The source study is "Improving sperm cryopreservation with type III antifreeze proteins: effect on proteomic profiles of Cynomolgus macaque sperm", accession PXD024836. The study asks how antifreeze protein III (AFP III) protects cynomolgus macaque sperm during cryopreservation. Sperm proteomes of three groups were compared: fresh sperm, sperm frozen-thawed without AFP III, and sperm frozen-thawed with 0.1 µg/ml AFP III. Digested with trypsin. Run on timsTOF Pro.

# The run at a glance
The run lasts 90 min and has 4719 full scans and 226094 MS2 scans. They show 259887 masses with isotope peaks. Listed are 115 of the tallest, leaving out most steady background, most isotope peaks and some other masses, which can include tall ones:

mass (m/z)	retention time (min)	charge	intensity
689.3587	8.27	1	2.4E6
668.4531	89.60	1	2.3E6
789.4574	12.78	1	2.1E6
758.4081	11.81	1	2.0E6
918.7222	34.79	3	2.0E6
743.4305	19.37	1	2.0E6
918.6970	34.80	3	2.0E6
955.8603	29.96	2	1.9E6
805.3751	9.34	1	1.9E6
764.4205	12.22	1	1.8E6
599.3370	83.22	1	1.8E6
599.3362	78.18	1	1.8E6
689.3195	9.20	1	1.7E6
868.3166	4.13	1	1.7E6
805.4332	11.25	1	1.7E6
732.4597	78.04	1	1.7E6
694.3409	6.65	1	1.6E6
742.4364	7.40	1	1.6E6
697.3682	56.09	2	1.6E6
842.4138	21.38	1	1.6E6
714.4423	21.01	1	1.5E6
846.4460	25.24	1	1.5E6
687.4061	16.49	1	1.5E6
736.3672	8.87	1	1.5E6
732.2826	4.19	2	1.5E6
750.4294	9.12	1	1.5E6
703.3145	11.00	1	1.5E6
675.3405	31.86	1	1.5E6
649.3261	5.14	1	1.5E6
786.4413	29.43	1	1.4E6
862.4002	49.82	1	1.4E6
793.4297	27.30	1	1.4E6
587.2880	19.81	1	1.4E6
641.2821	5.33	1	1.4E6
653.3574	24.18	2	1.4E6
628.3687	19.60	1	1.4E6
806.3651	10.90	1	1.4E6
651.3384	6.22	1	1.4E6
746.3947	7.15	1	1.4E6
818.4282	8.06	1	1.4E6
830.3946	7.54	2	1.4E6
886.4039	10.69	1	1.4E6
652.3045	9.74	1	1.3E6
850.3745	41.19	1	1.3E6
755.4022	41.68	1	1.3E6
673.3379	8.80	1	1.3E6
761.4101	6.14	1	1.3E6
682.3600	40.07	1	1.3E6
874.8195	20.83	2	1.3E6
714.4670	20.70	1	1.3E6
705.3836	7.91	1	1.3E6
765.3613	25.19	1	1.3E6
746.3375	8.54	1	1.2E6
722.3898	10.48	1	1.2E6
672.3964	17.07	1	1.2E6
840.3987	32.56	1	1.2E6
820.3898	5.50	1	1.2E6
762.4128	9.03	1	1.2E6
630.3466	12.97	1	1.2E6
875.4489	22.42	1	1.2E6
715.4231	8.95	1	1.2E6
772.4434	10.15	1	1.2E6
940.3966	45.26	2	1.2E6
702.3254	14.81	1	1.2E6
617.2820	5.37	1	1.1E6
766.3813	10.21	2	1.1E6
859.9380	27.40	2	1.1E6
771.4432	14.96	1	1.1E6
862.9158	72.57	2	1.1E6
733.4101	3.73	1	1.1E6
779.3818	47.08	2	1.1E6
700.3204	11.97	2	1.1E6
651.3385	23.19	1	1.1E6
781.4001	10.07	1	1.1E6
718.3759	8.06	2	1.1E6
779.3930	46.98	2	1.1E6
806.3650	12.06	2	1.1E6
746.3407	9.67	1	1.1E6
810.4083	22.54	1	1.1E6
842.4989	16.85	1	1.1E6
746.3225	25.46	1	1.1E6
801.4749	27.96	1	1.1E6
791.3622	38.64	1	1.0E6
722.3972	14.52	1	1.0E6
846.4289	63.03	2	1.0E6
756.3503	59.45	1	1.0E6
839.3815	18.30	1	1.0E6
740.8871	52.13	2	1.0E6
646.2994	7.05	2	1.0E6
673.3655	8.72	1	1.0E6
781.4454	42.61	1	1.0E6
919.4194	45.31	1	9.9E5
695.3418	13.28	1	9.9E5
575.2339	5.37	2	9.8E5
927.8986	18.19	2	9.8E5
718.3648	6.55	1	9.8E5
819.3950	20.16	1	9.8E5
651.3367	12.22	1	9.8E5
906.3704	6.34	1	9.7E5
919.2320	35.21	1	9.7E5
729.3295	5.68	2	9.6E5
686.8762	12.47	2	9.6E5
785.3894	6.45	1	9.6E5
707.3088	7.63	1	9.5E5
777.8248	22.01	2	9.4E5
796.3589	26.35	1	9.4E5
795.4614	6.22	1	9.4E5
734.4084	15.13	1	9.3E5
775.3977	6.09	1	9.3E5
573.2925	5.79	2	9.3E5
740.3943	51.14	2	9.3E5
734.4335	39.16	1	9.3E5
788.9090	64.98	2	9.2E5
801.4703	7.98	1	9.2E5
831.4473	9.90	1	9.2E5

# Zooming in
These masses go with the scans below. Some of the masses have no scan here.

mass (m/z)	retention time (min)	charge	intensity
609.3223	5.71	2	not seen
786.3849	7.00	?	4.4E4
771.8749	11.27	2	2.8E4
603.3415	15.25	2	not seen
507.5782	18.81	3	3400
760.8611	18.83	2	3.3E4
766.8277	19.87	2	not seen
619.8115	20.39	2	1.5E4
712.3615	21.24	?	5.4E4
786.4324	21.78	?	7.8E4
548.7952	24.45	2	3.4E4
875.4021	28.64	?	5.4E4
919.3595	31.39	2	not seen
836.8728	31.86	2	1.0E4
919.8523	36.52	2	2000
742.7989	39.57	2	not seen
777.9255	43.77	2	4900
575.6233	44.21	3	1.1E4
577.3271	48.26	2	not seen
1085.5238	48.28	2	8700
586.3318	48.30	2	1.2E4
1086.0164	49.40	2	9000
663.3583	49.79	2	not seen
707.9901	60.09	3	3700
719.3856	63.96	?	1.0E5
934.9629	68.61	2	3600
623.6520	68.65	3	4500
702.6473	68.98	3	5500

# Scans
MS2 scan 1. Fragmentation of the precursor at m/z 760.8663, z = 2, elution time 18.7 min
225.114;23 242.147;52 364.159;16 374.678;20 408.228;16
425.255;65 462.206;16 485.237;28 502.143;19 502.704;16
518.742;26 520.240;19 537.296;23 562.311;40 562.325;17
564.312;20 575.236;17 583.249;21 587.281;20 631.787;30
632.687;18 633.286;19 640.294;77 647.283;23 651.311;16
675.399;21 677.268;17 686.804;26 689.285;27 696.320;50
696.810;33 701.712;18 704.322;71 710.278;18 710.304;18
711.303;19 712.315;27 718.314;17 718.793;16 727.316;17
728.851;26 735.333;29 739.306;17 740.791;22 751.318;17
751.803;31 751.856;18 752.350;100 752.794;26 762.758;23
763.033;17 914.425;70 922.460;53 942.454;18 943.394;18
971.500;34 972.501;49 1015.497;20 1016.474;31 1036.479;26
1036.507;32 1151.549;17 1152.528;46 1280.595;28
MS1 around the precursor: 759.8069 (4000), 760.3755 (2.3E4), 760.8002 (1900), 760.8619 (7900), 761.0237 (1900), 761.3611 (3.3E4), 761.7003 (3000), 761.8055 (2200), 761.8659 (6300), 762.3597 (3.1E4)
Leading candidate: LQQDNC[+57.0215]SLHHLR (confidence 0.99)
Fragment ions: 242.147: b2, 408.228: y3-NH3, 425.255: y3, 485.237: b4, 562.325: y4, 631.787: y10-NH3++, 640.294: y10++, 675.399: y5, 704.322: y11++, 751.856: prec-H2O++, 752.350: prec-NH3++, 922.460: y7, 1036.507: y8, 1151.549: y9

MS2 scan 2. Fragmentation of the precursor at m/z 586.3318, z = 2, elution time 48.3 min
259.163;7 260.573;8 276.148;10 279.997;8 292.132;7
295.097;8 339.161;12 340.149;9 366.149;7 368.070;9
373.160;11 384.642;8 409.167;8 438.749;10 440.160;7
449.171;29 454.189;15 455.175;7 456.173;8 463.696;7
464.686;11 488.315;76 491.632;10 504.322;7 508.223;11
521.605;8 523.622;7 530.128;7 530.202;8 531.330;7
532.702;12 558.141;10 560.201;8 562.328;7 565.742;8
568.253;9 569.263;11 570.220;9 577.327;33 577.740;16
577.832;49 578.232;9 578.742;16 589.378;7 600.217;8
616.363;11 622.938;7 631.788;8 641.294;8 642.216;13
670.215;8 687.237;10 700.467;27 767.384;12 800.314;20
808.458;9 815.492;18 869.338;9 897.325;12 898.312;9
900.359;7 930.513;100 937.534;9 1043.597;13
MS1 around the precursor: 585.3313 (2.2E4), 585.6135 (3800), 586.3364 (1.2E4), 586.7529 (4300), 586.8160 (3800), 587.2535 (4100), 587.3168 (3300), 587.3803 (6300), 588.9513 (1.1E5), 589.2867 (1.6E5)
Leading candidate: QIDDIVTLVR (confidence 0.99)
Fragment ions: 339.161: b3-H2O, 340.149: b3-NH3, 454.189: b4-H2O, 455.175: b4-NH3, 488.315: y4, 568.253: b5-NH3, 577.327: prec-H2O++, 700.467: y6, 767.384: b7-H2O, 815.492: y7, 930.513: y8, 1043.597: y9

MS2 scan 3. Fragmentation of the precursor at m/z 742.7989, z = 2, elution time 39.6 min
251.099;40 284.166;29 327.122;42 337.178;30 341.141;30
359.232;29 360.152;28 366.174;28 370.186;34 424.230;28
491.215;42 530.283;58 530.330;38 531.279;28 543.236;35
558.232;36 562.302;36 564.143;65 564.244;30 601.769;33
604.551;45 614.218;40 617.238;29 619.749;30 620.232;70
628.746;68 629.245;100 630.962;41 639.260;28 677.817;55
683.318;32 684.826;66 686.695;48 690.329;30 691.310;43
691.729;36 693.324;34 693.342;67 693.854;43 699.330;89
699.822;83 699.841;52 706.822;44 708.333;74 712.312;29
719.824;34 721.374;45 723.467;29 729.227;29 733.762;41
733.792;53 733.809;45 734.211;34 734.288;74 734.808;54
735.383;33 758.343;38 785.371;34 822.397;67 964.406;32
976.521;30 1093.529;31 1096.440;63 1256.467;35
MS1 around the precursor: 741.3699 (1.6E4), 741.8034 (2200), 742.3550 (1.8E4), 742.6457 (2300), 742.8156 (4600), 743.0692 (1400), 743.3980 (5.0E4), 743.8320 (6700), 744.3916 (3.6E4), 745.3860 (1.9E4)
Leading candidate: EVC[+57.0215]DC[+57.0215]QYHFAR (confidence 0.99)
Fragment ions: 491.215: y7++, 530.283: y4, 619.749: y9-H2O++, 620.232: b9++, 628.746: y9++, 629.245: y9++ isotope, 693.342: y5, 733.792: prec-H2O++, 734.288: prec-NH3++, 964.406: y7-NH3, 1096.440: y8, 1256.467: y9

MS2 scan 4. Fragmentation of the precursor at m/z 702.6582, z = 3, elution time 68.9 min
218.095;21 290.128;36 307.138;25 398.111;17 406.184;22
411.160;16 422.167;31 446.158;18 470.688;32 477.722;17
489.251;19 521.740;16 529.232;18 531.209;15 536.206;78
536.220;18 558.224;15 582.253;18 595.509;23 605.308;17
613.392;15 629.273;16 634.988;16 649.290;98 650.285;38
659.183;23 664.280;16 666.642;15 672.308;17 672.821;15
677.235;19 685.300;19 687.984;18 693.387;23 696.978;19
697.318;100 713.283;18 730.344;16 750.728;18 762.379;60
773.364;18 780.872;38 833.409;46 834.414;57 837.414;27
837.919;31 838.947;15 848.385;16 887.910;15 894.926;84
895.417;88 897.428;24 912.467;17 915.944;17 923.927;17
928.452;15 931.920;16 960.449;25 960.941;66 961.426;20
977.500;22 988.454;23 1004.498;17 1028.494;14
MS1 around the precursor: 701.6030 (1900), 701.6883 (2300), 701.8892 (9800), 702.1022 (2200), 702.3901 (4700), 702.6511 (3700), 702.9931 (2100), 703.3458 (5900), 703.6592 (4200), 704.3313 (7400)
Leading candidate: WMDLSEHGFGLALLNDC[+57.0215]K (confidence 0.99)
Fragment ions: 290.128: a2, 307.138: y2, 411.160: SEHG internal, 422.167: y3, 536.206: y4, 649.290: y5, 672.821: y12++, 696.978: prec-NH3+++, 762.379: y6, 780.872: y14++, 833.409: y7, 837.414: y15++, 837.919: y15++ isotope, 894.926: y16++, 960.449: y17++

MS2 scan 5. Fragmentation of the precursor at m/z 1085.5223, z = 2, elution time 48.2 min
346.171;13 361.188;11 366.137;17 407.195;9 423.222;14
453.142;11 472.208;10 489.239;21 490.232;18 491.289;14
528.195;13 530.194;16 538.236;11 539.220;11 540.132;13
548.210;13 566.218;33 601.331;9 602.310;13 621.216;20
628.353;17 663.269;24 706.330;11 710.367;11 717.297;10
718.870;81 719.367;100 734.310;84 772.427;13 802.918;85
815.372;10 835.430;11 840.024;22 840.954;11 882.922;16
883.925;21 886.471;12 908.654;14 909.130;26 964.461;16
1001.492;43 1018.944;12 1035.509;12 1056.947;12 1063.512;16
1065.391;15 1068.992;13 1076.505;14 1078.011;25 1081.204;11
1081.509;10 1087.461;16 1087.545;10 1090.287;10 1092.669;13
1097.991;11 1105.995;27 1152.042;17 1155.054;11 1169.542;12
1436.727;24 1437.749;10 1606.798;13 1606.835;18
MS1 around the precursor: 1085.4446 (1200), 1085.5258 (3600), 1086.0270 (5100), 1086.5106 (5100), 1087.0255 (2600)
Leading candidate: EIYC[+57.0215]PAPPQIDNGIIQGER (confidence 0.99)
Fragment ions: 361.188: y3, 472.208: y4-NH3, 489.239: y4, 548.210: b4-H2O, 566.218: b4, 602.310: y5, 663.269: b5, 710.367: y13-NH3++, 718.870: y13++, 719.367: y13++ isotope, 734.310: b6, 772.427: y7, 802.918: y15++, 882.922: y16++, 886.471: y8, 964.461: y17++, 1001.492: y9, 1076.505: prec-H2O++, 1169.542: b10, 1436.727: y13

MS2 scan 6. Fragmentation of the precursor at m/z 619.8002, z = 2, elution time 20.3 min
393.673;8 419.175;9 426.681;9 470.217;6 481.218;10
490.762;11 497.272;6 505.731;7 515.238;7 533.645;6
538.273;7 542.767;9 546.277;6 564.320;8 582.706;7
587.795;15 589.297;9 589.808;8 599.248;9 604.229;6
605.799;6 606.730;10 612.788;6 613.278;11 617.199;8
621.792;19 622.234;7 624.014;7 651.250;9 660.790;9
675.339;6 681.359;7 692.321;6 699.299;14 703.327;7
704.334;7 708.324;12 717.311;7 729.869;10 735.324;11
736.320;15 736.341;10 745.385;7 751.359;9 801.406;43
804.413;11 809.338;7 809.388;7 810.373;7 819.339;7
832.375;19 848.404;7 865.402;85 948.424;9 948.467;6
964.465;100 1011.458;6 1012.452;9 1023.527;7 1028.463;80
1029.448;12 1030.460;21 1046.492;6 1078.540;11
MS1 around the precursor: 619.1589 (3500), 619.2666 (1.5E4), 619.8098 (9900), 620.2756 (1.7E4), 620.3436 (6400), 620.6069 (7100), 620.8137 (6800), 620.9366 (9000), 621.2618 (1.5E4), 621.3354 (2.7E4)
Leading candidate: PIYGGTNEIM[+15.9949]K (confidence 0.99)
Fragment ions: 505.731: y9-H2O++, 589.297: b6, 751.359: y6, 801.406: y8-CH4SO, 832.375: b8, 865.402: y8, 964.465: y9-CH4SO, 1028.463: y9

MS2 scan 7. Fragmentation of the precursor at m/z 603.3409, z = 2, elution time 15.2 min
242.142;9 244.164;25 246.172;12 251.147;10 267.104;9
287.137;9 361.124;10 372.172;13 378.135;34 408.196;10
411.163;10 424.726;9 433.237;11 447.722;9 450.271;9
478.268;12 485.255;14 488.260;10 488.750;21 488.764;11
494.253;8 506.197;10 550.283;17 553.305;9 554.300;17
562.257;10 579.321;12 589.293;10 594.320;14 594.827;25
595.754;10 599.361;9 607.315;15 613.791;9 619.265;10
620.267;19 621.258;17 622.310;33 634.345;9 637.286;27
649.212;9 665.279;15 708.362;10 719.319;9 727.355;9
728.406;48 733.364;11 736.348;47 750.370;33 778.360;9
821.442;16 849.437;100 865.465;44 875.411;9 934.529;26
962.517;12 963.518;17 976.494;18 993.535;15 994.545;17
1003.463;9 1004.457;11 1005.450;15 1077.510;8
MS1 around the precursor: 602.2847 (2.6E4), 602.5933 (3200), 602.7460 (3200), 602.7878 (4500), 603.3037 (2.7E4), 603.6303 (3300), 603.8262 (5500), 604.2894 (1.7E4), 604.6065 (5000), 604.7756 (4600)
Leading candidate: VLQHEELLPK (confidence 0.99)
Fragment ions: 244.164: y2, 372.172: EEL internal, 424.726: y7-NH3++, 433.237: y7++, 478.268: b4, 485.255: EELL internal, 488.260: y8-H2O++, 488.764: y8-NH3++, 579.321: a5, 589.293: b5-H2O, 594.827: prec-NH3++, 599.361: y5, 607.315: b5, 708.362: a6, 719.319: b6-NH3, 728.406: y6, 736.348: b6, 821.442: a7, 849.437: b7, 865.465: y7, 934.529: a8, 962.517: b8, 976.494: y8-NH3, 993.535: y8, 994.545: y8 isotope

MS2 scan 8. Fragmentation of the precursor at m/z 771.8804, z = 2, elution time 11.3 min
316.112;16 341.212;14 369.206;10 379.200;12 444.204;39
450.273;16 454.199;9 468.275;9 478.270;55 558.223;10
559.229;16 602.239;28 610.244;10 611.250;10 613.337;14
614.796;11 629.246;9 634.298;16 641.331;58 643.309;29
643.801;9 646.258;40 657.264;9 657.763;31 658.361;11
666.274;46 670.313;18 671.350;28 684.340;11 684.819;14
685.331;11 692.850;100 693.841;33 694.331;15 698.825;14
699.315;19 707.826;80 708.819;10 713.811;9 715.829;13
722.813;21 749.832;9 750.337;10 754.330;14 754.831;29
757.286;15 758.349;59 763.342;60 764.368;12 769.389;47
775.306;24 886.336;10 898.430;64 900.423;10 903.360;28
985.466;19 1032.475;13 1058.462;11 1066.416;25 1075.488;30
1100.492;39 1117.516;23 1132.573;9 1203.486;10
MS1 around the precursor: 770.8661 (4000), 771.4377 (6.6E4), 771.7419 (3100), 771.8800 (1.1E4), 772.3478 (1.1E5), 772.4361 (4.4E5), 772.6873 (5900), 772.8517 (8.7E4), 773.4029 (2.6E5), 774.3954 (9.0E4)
Leading candidate: SAPIVGDQEQAEK[+43.0058]K (confidence 0.20); else SAPIVGDQEQAEKK[+43.0058] (confidence 0.15)
Fragment ions for the first candidate: 341.212: a4, 369.206: b4, 450.273: b5-H2O, 468.275: b5, 684.340: y12-NH3++, 692.850: y12++, 698.825: b13++, 758.349: y6-NH3, 1058.462: y9-NH3, 1075.488: y9

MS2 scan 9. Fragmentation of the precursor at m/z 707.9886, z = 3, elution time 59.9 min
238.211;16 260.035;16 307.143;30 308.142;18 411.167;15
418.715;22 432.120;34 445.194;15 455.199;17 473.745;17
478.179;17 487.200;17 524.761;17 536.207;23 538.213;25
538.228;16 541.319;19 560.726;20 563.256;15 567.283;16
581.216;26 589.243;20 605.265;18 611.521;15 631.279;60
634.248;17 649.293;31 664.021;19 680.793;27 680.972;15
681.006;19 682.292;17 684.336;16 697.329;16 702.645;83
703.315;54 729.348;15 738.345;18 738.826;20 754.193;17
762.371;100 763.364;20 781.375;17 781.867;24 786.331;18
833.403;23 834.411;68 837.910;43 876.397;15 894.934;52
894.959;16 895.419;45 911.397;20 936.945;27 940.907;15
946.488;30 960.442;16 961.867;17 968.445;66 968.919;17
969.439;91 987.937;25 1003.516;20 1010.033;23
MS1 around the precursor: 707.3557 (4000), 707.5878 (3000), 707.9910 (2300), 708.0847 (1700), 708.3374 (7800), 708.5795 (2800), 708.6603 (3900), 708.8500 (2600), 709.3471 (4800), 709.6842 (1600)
Compared with scan 4, this peptide measures about 15.99 Da heavier. The peaks in common include scan 4's y2, y4, y5, y6, y7 and y16++. Moved by the same mass, divided by the ion's charge: scan 4's y17++ to 968.445.
Leading candidate: WM[+15.9949]DLSEHGFGLALLNDC[+57.0215]K (confidence 0.98)
Fragment ions: 307.143: y2, 473.745: y8++, 536.207: y4, 567.283: y10-NH3++, 631.279: y5-H2O, 649.293: y5, 680.793: b12++, 762.371: y6, 833.403: y7, 894.934: y16++, 946.488: y8, 968.445: y17++, 1003.516: y9

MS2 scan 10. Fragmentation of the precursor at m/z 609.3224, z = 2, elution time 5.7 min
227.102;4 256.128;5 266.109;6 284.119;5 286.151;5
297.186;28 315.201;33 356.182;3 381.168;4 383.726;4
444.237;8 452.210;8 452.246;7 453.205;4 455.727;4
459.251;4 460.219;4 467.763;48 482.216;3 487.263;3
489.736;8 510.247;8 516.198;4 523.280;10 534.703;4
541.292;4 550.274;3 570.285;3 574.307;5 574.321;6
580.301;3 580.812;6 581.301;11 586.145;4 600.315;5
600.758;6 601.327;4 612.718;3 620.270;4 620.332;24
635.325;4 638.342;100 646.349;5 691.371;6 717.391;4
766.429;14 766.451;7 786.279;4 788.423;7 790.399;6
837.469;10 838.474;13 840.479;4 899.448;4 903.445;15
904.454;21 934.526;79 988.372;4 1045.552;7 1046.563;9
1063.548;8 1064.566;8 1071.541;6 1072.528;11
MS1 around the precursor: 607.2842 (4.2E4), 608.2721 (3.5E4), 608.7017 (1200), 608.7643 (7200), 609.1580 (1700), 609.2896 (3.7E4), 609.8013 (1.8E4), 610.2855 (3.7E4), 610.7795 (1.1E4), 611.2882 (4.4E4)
Leading candidate: GPEPAKPPEPAK (confidence 0.99)
Fragment ions: 227.102: PE internal, 256.128: a3, 266.109: b3-H2O, 284.119: b3, 297.186: y3-H2O, 315.201: y3, 381.168: b4, 383.726: y7++, 444.237: y4, 452.210: b5, 452.246: KPPE internal, 459.251: y9-NH3++, 467.763: y9++, 523.280: y5-H2O, 541.292: y5, 580.301: b6, 580.812: y11++, 600.315: prec-H2O++, 620.332: y6-H2O, 638.342: y6, 766.451: y7, 837.469: y8, 903.445: b9, 934.526: y9, 1045.552: y10-H2O, 1046.563: y10-NH3, 1063.548: y10, 1071.541: b11

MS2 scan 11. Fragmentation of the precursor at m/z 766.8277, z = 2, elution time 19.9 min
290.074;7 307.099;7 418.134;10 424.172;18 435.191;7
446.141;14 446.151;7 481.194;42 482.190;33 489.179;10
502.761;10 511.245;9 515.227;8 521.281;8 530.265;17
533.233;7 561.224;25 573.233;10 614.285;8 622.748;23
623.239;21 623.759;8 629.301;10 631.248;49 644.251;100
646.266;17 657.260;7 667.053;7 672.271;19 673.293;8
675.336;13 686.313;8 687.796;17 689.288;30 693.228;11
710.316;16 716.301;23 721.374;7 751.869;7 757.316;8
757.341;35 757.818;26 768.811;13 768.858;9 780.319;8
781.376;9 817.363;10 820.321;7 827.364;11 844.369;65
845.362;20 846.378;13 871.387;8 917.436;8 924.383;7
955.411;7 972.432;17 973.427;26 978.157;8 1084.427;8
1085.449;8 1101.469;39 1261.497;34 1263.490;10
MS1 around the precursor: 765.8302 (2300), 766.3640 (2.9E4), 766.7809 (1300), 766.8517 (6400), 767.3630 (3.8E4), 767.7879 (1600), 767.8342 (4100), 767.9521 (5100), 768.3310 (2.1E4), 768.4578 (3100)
Leading candidate: TGIC[+57.0215]EQSLYGHMH (confidence 0.99)
Fragment ions: 418.134: C[+57.0215]EQ internal, 424.172: y3, 481.194: y4, 533.233: a5, 561.224: b5, 622.748: y10-NH3++, 631.248: y10++, 644.251: y5, 672.271: b6-NH3, 687.796: y11++, 689.288: b6, 716.301: y12++, 757.341: y6, 757.818: prec-H2O++, 844.369: y7, 871.387: b8-H2O, 955.411: y8-NH3, 972.432: y8, 1084.427: y9-NH3, 1101.469: y9, 1261.497: y10

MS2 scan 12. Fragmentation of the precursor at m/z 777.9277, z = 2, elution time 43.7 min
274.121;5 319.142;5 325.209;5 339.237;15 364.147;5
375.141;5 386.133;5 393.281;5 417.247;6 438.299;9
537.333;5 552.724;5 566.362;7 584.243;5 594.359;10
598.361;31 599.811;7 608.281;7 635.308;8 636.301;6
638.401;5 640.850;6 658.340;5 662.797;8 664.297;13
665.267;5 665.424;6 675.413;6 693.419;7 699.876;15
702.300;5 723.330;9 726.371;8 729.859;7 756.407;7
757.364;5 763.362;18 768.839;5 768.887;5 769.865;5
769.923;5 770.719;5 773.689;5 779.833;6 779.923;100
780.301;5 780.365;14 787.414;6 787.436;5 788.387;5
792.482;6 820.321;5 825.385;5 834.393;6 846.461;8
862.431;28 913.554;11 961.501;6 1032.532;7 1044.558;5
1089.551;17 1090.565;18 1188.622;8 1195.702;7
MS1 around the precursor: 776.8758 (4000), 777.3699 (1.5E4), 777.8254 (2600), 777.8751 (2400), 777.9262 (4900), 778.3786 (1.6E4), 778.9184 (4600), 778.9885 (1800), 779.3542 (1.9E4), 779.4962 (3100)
Leading candidate: VGPLVGAVVQGTNSTR (confidence 0.99)
Fragment ions: 537.333: PLVGAV internal, 566.362: a7, 594.359: b7, 635.308: y6, 665.424: a8, 675.413: b8-H2O, 693.419: b8, 699.876: y14++, 763.362: y7, 792.482: b9, 862.431: y8, 961.501: y9, 1032.532: y10, 1089.551: y11, 1188.622: y12

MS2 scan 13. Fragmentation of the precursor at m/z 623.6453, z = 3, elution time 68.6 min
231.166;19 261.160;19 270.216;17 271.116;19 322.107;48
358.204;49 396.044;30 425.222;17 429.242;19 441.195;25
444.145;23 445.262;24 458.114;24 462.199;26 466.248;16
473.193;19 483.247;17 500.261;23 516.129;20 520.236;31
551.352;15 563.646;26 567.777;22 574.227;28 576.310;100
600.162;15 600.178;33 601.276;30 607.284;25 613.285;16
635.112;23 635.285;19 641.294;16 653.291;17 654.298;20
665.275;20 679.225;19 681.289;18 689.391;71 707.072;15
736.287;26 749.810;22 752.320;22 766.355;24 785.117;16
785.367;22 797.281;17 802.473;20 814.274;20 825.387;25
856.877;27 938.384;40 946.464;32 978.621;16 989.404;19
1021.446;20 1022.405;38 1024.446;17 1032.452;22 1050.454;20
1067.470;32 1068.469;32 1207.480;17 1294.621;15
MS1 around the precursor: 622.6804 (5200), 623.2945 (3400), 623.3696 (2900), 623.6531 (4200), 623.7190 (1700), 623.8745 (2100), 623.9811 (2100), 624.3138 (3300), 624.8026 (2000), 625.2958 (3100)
Leading candidate: KFFDDLGDELLFAKPN (confidence 0.90)
Fragment ions: 358.204: y3, 429.242: y4, 576.310: y5, 635.285: b5-H2O, 653.291: b5, 689.391: y6, 802.473: y7, 1067.470: b9, 1068.469: b9 isotope

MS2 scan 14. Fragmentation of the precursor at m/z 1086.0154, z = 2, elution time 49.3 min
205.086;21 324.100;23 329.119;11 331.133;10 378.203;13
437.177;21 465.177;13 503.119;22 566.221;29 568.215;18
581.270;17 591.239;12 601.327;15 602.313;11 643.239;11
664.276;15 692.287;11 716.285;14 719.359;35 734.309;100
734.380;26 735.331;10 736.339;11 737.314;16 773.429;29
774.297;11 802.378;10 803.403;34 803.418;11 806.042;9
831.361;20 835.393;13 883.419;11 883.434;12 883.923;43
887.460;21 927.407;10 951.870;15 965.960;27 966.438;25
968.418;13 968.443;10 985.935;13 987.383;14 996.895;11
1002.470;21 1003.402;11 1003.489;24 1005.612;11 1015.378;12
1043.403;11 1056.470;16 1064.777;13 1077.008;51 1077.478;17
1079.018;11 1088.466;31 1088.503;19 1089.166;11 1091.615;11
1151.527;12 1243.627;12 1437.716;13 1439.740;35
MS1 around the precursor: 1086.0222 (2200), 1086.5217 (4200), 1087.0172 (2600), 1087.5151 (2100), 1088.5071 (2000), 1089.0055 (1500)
Against scan 5, the neutral mass is about 0.99 Da heavier. Recurring here: that scan's b4, b6 and y5. Shifted by that mass, divided by the ion's charge: that scan's y8 to 887.460, y9 to 1002.470, y13 to 1437.716, y13++ to 719.359, y15++ to 803.418.
Leading candidate: EIYC[+57.0215]PAPPQIDN[+0.9840]GIIQGER (confidence 0.90)
Fragment ions: 378.203: a3, 566.221: b4, 602.313: y5, 716.285: b6-H2O, 719.359: y13++, 734.309: b6, 803.418: y15++, 831.361: b7, 883.434: y16++, 887.460: y8, 1002.470: y9, 1056.470: b9, 1077.008: prec-H2O++, 1077.478: prec-NH3++, 1151.527: b10-H2O, 1243.627: y11, 1437.716: y13

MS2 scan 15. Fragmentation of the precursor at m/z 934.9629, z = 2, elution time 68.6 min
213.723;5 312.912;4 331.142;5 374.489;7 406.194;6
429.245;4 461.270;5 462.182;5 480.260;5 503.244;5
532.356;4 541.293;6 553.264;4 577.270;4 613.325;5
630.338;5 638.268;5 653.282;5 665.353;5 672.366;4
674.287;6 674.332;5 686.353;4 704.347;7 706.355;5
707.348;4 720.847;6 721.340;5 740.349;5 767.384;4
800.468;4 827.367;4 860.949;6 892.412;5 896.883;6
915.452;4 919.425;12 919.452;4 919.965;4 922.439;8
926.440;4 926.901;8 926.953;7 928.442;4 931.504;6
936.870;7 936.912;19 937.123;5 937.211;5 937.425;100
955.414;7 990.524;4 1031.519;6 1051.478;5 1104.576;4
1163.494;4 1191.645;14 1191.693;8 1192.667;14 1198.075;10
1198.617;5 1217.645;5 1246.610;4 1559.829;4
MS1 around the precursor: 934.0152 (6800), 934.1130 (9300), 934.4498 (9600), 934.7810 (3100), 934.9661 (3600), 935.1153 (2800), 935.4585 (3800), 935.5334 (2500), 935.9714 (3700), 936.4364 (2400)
Leading candidate: KFFDDLGDELLFAKPN (confidence 0.35)
Fragment ions: 429.245: y4, 653.282: b5, 672.366: y6-NH3, 720.847: b12++

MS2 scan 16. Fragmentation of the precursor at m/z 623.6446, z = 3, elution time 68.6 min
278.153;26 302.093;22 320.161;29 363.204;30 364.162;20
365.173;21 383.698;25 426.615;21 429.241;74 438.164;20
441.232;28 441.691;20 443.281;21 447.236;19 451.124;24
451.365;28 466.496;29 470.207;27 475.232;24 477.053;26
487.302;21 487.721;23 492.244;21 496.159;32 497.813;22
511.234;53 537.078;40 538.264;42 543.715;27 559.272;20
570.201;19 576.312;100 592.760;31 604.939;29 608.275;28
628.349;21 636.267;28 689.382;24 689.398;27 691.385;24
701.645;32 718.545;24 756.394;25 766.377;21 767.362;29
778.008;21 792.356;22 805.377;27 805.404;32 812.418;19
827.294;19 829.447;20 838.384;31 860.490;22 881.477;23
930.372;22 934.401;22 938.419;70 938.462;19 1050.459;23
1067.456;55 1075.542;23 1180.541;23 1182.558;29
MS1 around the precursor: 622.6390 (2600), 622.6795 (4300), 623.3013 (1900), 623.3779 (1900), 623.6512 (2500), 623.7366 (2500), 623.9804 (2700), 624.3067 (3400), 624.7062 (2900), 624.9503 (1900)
The same precursor as scan 13 and at about the same time. The peaks in common include scan 13's b9, y4, y5 and y6.
Leading candidate: KFFDDLGDELLFAKPN (confidence 0.90)
Fragment ions: 383.698: b6++, 429.241: y4, 538.264: b4, 576.312: y5, 636.267: b5-NH3, 689.398: y6, 766.377: b6, 805.377: b7-H2O, 938.419: b8, 1050.459: b9-NH3, 1067.456: b9, 1180.541: b10

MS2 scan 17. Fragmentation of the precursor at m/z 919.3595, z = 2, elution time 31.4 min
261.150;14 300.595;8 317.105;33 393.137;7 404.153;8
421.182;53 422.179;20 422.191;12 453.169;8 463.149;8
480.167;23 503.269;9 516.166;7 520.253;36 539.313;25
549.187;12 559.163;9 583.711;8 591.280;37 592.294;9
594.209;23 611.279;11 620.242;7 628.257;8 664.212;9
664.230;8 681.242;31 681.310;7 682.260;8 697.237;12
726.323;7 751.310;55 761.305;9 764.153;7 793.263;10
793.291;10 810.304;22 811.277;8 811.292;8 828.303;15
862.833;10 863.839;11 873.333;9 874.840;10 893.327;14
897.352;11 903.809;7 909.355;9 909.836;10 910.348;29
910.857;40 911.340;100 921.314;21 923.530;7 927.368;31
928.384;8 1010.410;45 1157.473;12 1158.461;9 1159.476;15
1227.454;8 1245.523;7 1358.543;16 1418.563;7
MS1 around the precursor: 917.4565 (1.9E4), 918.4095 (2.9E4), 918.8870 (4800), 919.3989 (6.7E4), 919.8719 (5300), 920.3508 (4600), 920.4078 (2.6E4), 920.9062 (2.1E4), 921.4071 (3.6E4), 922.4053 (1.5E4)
Leading candidate: NSDYNSFVC[+57.0215]C[+57.0215]AVC[+57.0215]NK (confidence 0.99)
Fragment ions: 261.150: y2, 317.105: b3, 393.137: DYN internal, 404.153: y3-NH3, 421.182: y3, 463.149: b4-NH3, 480.167: b4, 520.253: y4, 591.280: y5, 594.209: b5, 664.212: b6-NH3, 681.242: b6, 751.310: y6, 761.305: y12++, 810.304: b7-H2O, 811.292: b7-NH3, 828.303: b7, 909.355: b8-H2O, 910.348: prec-H2O++, 910.857: prec-NH3++, 911.340: y7, 927.368: b8, 1010.410: y8, 1157.473: y9, 1358.543: y11

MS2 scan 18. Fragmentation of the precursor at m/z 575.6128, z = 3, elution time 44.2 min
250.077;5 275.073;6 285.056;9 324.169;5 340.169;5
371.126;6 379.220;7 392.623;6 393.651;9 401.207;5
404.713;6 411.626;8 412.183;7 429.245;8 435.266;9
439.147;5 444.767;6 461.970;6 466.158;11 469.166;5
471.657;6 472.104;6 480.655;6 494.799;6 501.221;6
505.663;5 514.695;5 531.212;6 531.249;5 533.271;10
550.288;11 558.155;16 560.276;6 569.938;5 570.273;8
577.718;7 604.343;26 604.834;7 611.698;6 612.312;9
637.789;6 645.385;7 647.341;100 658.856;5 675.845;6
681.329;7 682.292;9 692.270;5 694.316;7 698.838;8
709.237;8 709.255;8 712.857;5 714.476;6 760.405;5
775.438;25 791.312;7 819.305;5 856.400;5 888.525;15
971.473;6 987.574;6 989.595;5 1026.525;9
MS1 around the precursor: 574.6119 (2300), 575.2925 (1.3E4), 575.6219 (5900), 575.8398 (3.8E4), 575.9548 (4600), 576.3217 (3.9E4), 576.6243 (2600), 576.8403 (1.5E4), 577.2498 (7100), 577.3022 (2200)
Leading candidate: unknown

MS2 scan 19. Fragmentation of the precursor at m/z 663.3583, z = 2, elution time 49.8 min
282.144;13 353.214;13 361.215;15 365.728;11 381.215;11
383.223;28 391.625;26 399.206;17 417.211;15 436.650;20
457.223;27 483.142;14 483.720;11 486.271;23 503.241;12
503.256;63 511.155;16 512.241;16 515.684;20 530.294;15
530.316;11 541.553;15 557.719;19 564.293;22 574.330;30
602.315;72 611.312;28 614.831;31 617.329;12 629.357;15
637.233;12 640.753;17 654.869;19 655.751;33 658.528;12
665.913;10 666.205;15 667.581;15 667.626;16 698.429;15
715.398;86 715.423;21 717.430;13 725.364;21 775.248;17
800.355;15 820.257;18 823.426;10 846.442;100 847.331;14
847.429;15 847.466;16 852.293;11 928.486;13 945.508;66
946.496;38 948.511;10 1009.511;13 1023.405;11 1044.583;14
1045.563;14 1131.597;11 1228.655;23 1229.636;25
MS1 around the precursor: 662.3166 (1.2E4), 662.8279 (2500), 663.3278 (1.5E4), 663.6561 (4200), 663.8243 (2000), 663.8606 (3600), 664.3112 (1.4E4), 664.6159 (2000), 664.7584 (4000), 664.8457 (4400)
Leading candidate: PPSVVMLVGSSPR (confidence 0.99)
Fragment ions: 282.144: b3, 353.214: a4, 381.215: b4, 383.223: PSVV internal, 417.211: SVVM internal, 503.256: y5, 602.315: y6, 611.312: b6, 614.831: y12++, 715.398: y7, 846.442: y8, 928.486: y9-NH3, 945.508: y9, 1044.583: y10, 1131.597: y11, 1228.655: y12

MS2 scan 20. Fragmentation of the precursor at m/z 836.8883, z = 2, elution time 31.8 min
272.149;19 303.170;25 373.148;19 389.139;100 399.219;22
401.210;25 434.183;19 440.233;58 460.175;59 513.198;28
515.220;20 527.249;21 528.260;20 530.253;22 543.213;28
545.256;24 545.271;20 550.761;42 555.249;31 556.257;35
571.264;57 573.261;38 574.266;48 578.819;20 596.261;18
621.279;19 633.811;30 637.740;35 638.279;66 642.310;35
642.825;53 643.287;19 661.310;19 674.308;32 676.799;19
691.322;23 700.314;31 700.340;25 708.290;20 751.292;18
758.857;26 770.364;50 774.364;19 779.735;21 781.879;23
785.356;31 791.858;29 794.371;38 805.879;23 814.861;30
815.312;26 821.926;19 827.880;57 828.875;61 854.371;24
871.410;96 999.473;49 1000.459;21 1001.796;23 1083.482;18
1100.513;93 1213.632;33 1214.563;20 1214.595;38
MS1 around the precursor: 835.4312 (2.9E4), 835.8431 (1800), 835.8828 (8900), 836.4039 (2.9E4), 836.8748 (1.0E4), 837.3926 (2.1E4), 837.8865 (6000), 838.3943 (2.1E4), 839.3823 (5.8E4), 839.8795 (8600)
Leading candidate: SWDALTQTQAMHQR (confidence 0.99)
Fragment ions: 303.170: y2, 373.148: WDA internal, 389.139: b3, 440.233: y3, 460.175: b4, 550.761: y9++, 555.249: b5-H2O, 571.264: y4, 573.261: b5, 633.811: y11-H2O++, 642.310: y5, 642.825: y11++, 674.308: b6, 676.799: b12-H2O++, 691.322: y12-H2O++, 700.340: y12++, 770.364: y6, 827.880: prec-H2O++, 854.371: y7-NH3, 871.410: y7, 999.473: y8, 1083.482: y9-NH3, 1100.513: y9

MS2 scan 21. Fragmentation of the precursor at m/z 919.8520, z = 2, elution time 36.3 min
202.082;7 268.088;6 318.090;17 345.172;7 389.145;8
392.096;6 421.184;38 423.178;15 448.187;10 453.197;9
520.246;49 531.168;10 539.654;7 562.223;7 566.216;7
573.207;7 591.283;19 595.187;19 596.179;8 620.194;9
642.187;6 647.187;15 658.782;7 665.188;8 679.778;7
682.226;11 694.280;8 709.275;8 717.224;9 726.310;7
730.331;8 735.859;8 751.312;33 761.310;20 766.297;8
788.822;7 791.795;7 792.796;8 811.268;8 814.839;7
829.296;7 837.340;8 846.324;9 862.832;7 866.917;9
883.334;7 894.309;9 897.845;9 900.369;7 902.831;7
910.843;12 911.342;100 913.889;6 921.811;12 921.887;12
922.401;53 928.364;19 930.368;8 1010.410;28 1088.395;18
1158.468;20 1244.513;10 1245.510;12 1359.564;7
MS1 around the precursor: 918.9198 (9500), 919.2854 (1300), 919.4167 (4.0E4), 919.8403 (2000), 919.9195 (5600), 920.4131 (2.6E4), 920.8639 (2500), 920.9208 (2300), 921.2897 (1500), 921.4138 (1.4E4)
Against scan 17, this peptide measures about 0.98 Da heavier. The peaks in common include that scan's y3, y4, y5, y6, y7, y8 and y12++. Moved by the same mass: scan 17's b3 to 318.090, b5 to 595.187, b6 to 682.226, b7 to 829.296, b8 to 928.364.
Leading candidate: N[+0.9840]SDYNSFVC[+57.0215]C[+57.0215]AVC[+57.0215]NK (confidence 0.90)
Fragment ions: 202.082: NS internal, 318.090: b3, 421.184: y3, 520.246: y4, 591.283: y5, 595.187: b5, 665.188: b6-NH3, 679.778: y11++, 682.226: b6, 751.312: y6, 761.310: y12++, 811.268: b7-H2O, 829.296: b7, 894.309: y7-NH3, 900.369: a8, 910.843: prec-H2O++, 911.342: y7, 928.364: b8, 1010.410: y8, 1088.395: b9, 1244.513: y10, 1245.510: y10 isotope

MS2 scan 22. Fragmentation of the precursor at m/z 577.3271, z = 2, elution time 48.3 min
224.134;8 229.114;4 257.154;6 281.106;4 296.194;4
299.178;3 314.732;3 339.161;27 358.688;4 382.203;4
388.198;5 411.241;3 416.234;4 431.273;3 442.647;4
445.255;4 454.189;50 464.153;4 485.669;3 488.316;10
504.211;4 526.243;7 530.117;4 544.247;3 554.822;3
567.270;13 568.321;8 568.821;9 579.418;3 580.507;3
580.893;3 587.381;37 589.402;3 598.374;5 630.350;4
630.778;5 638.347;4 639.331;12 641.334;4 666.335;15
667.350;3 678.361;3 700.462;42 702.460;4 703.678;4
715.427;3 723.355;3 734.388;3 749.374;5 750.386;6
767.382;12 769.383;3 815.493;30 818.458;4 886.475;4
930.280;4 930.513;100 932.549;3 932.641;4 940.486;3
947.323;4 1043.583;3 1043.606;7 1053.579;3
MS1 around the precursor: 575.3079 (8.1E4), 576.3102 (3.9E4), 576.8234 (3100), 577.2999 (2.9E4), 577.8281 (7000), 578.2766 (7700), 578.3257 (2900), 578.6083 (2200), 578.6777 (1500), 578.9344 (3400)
Leading candidate: not identified

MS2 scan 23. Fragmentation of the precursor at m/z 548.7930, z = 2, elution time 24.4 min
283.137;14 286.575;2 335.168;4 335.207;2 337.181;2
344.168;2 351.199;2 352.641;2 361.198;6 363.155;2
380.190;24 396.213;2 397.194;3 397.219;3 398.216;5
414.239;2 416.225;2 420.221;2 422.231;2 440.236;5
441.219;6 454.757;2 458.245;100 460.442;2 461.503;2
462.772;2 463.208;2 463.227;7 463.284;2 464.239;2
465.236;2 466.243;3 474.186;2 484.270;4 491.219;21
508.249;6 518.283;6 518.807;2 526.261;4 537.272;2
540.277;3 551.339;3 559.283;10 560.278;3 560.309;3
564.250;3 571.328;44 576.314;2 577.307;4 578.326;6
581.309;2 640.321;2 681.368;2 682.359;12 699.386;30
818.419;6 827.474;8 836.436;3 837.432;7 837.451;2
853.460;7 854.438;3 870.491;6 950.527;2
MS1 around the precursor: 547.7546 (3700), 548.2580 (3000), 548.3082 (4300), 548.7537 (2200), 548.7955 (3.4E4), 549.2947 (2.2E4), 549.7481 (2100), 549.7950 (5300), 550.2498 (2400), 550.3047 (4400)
Leading candidate: EPK[+43.0058]QIPWR (confidence 0.90)
Fragment ions: 344.168: y2-NH3, 361.198: y2, 380.190: b3-H2O, 397.219: PK[+43.0058]Q internal, 440.236: y3-H2O, 441.219: y3-NH3, 458.245: y3, 484.270: y7++, 508.249: b4-H2O, 526.261: b4, 540.277: prec-NH3++, 571.328: y4, 682.359: y5-NH3, 699.386: y5, 853.460: y6-NH3, 870.491: y6, 950.527: y7-NH3

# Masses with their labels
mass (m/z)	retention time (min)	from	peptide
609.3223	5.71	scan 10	GPEPAKPPEPAK
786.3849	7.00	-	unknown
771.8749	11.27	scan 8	SAPIVGDQEQAEK[+43.0058]K (only a guess)
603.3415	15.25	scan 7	VLQHEELLPK
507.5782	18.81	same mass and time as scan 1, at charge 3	LQQDNC[+57.0215]SLHHLR
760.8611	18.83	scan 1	LQQDNC[+57.0215]SLHHLR
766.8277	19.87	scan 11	TGIC[+57.0215]EQSLYGHMH
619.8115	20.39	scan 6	PIYGGTNEIM[+15.9949]K
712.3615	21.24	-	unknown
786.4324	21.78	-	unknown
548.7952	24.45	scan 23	EPK[+43.0058]QIPWR
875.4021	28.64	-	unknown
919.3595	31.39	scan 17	NSDYNSFVC[+57.0215]C[+57.0215]AVC[+57.0215]NK
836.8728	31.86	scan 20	SWDALTQTQAMHQR
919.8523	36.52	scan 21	N[+0.9840]SDYNSFVC[+57.0215]C[+57.0215]AVC[+57.0215]NK
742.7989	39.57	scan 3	EVC[+57.0215]DC[+57.0215]QYHFAR
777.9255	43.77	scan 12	VGPLVGAVVQGTNSTR
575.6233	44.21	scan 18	unknown
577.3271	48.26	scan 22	unknown
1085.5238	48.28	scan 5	EIYC[+57.0215]PAPPQIDNGIIQGER
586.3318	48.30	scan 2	QIDDIVTLVR
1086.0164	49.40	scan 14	EIYC[+57.0215]PAPPQIDN[+0.9840]GIIQGER
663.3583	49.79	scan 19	PPSVVMLVGSSPR
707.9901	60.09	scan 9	WM[+15.9949]DLSEHGFGLALLNDC[+57.0215]K
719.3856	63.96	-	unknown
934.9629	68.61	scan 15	KFFDDLGDELLFAKPN (only a guess)
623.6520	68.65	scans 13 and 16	KFFDDLGDELLFAKPN
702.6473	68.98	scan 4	WMDLSEHGFGLALLNDC[+57.0215]K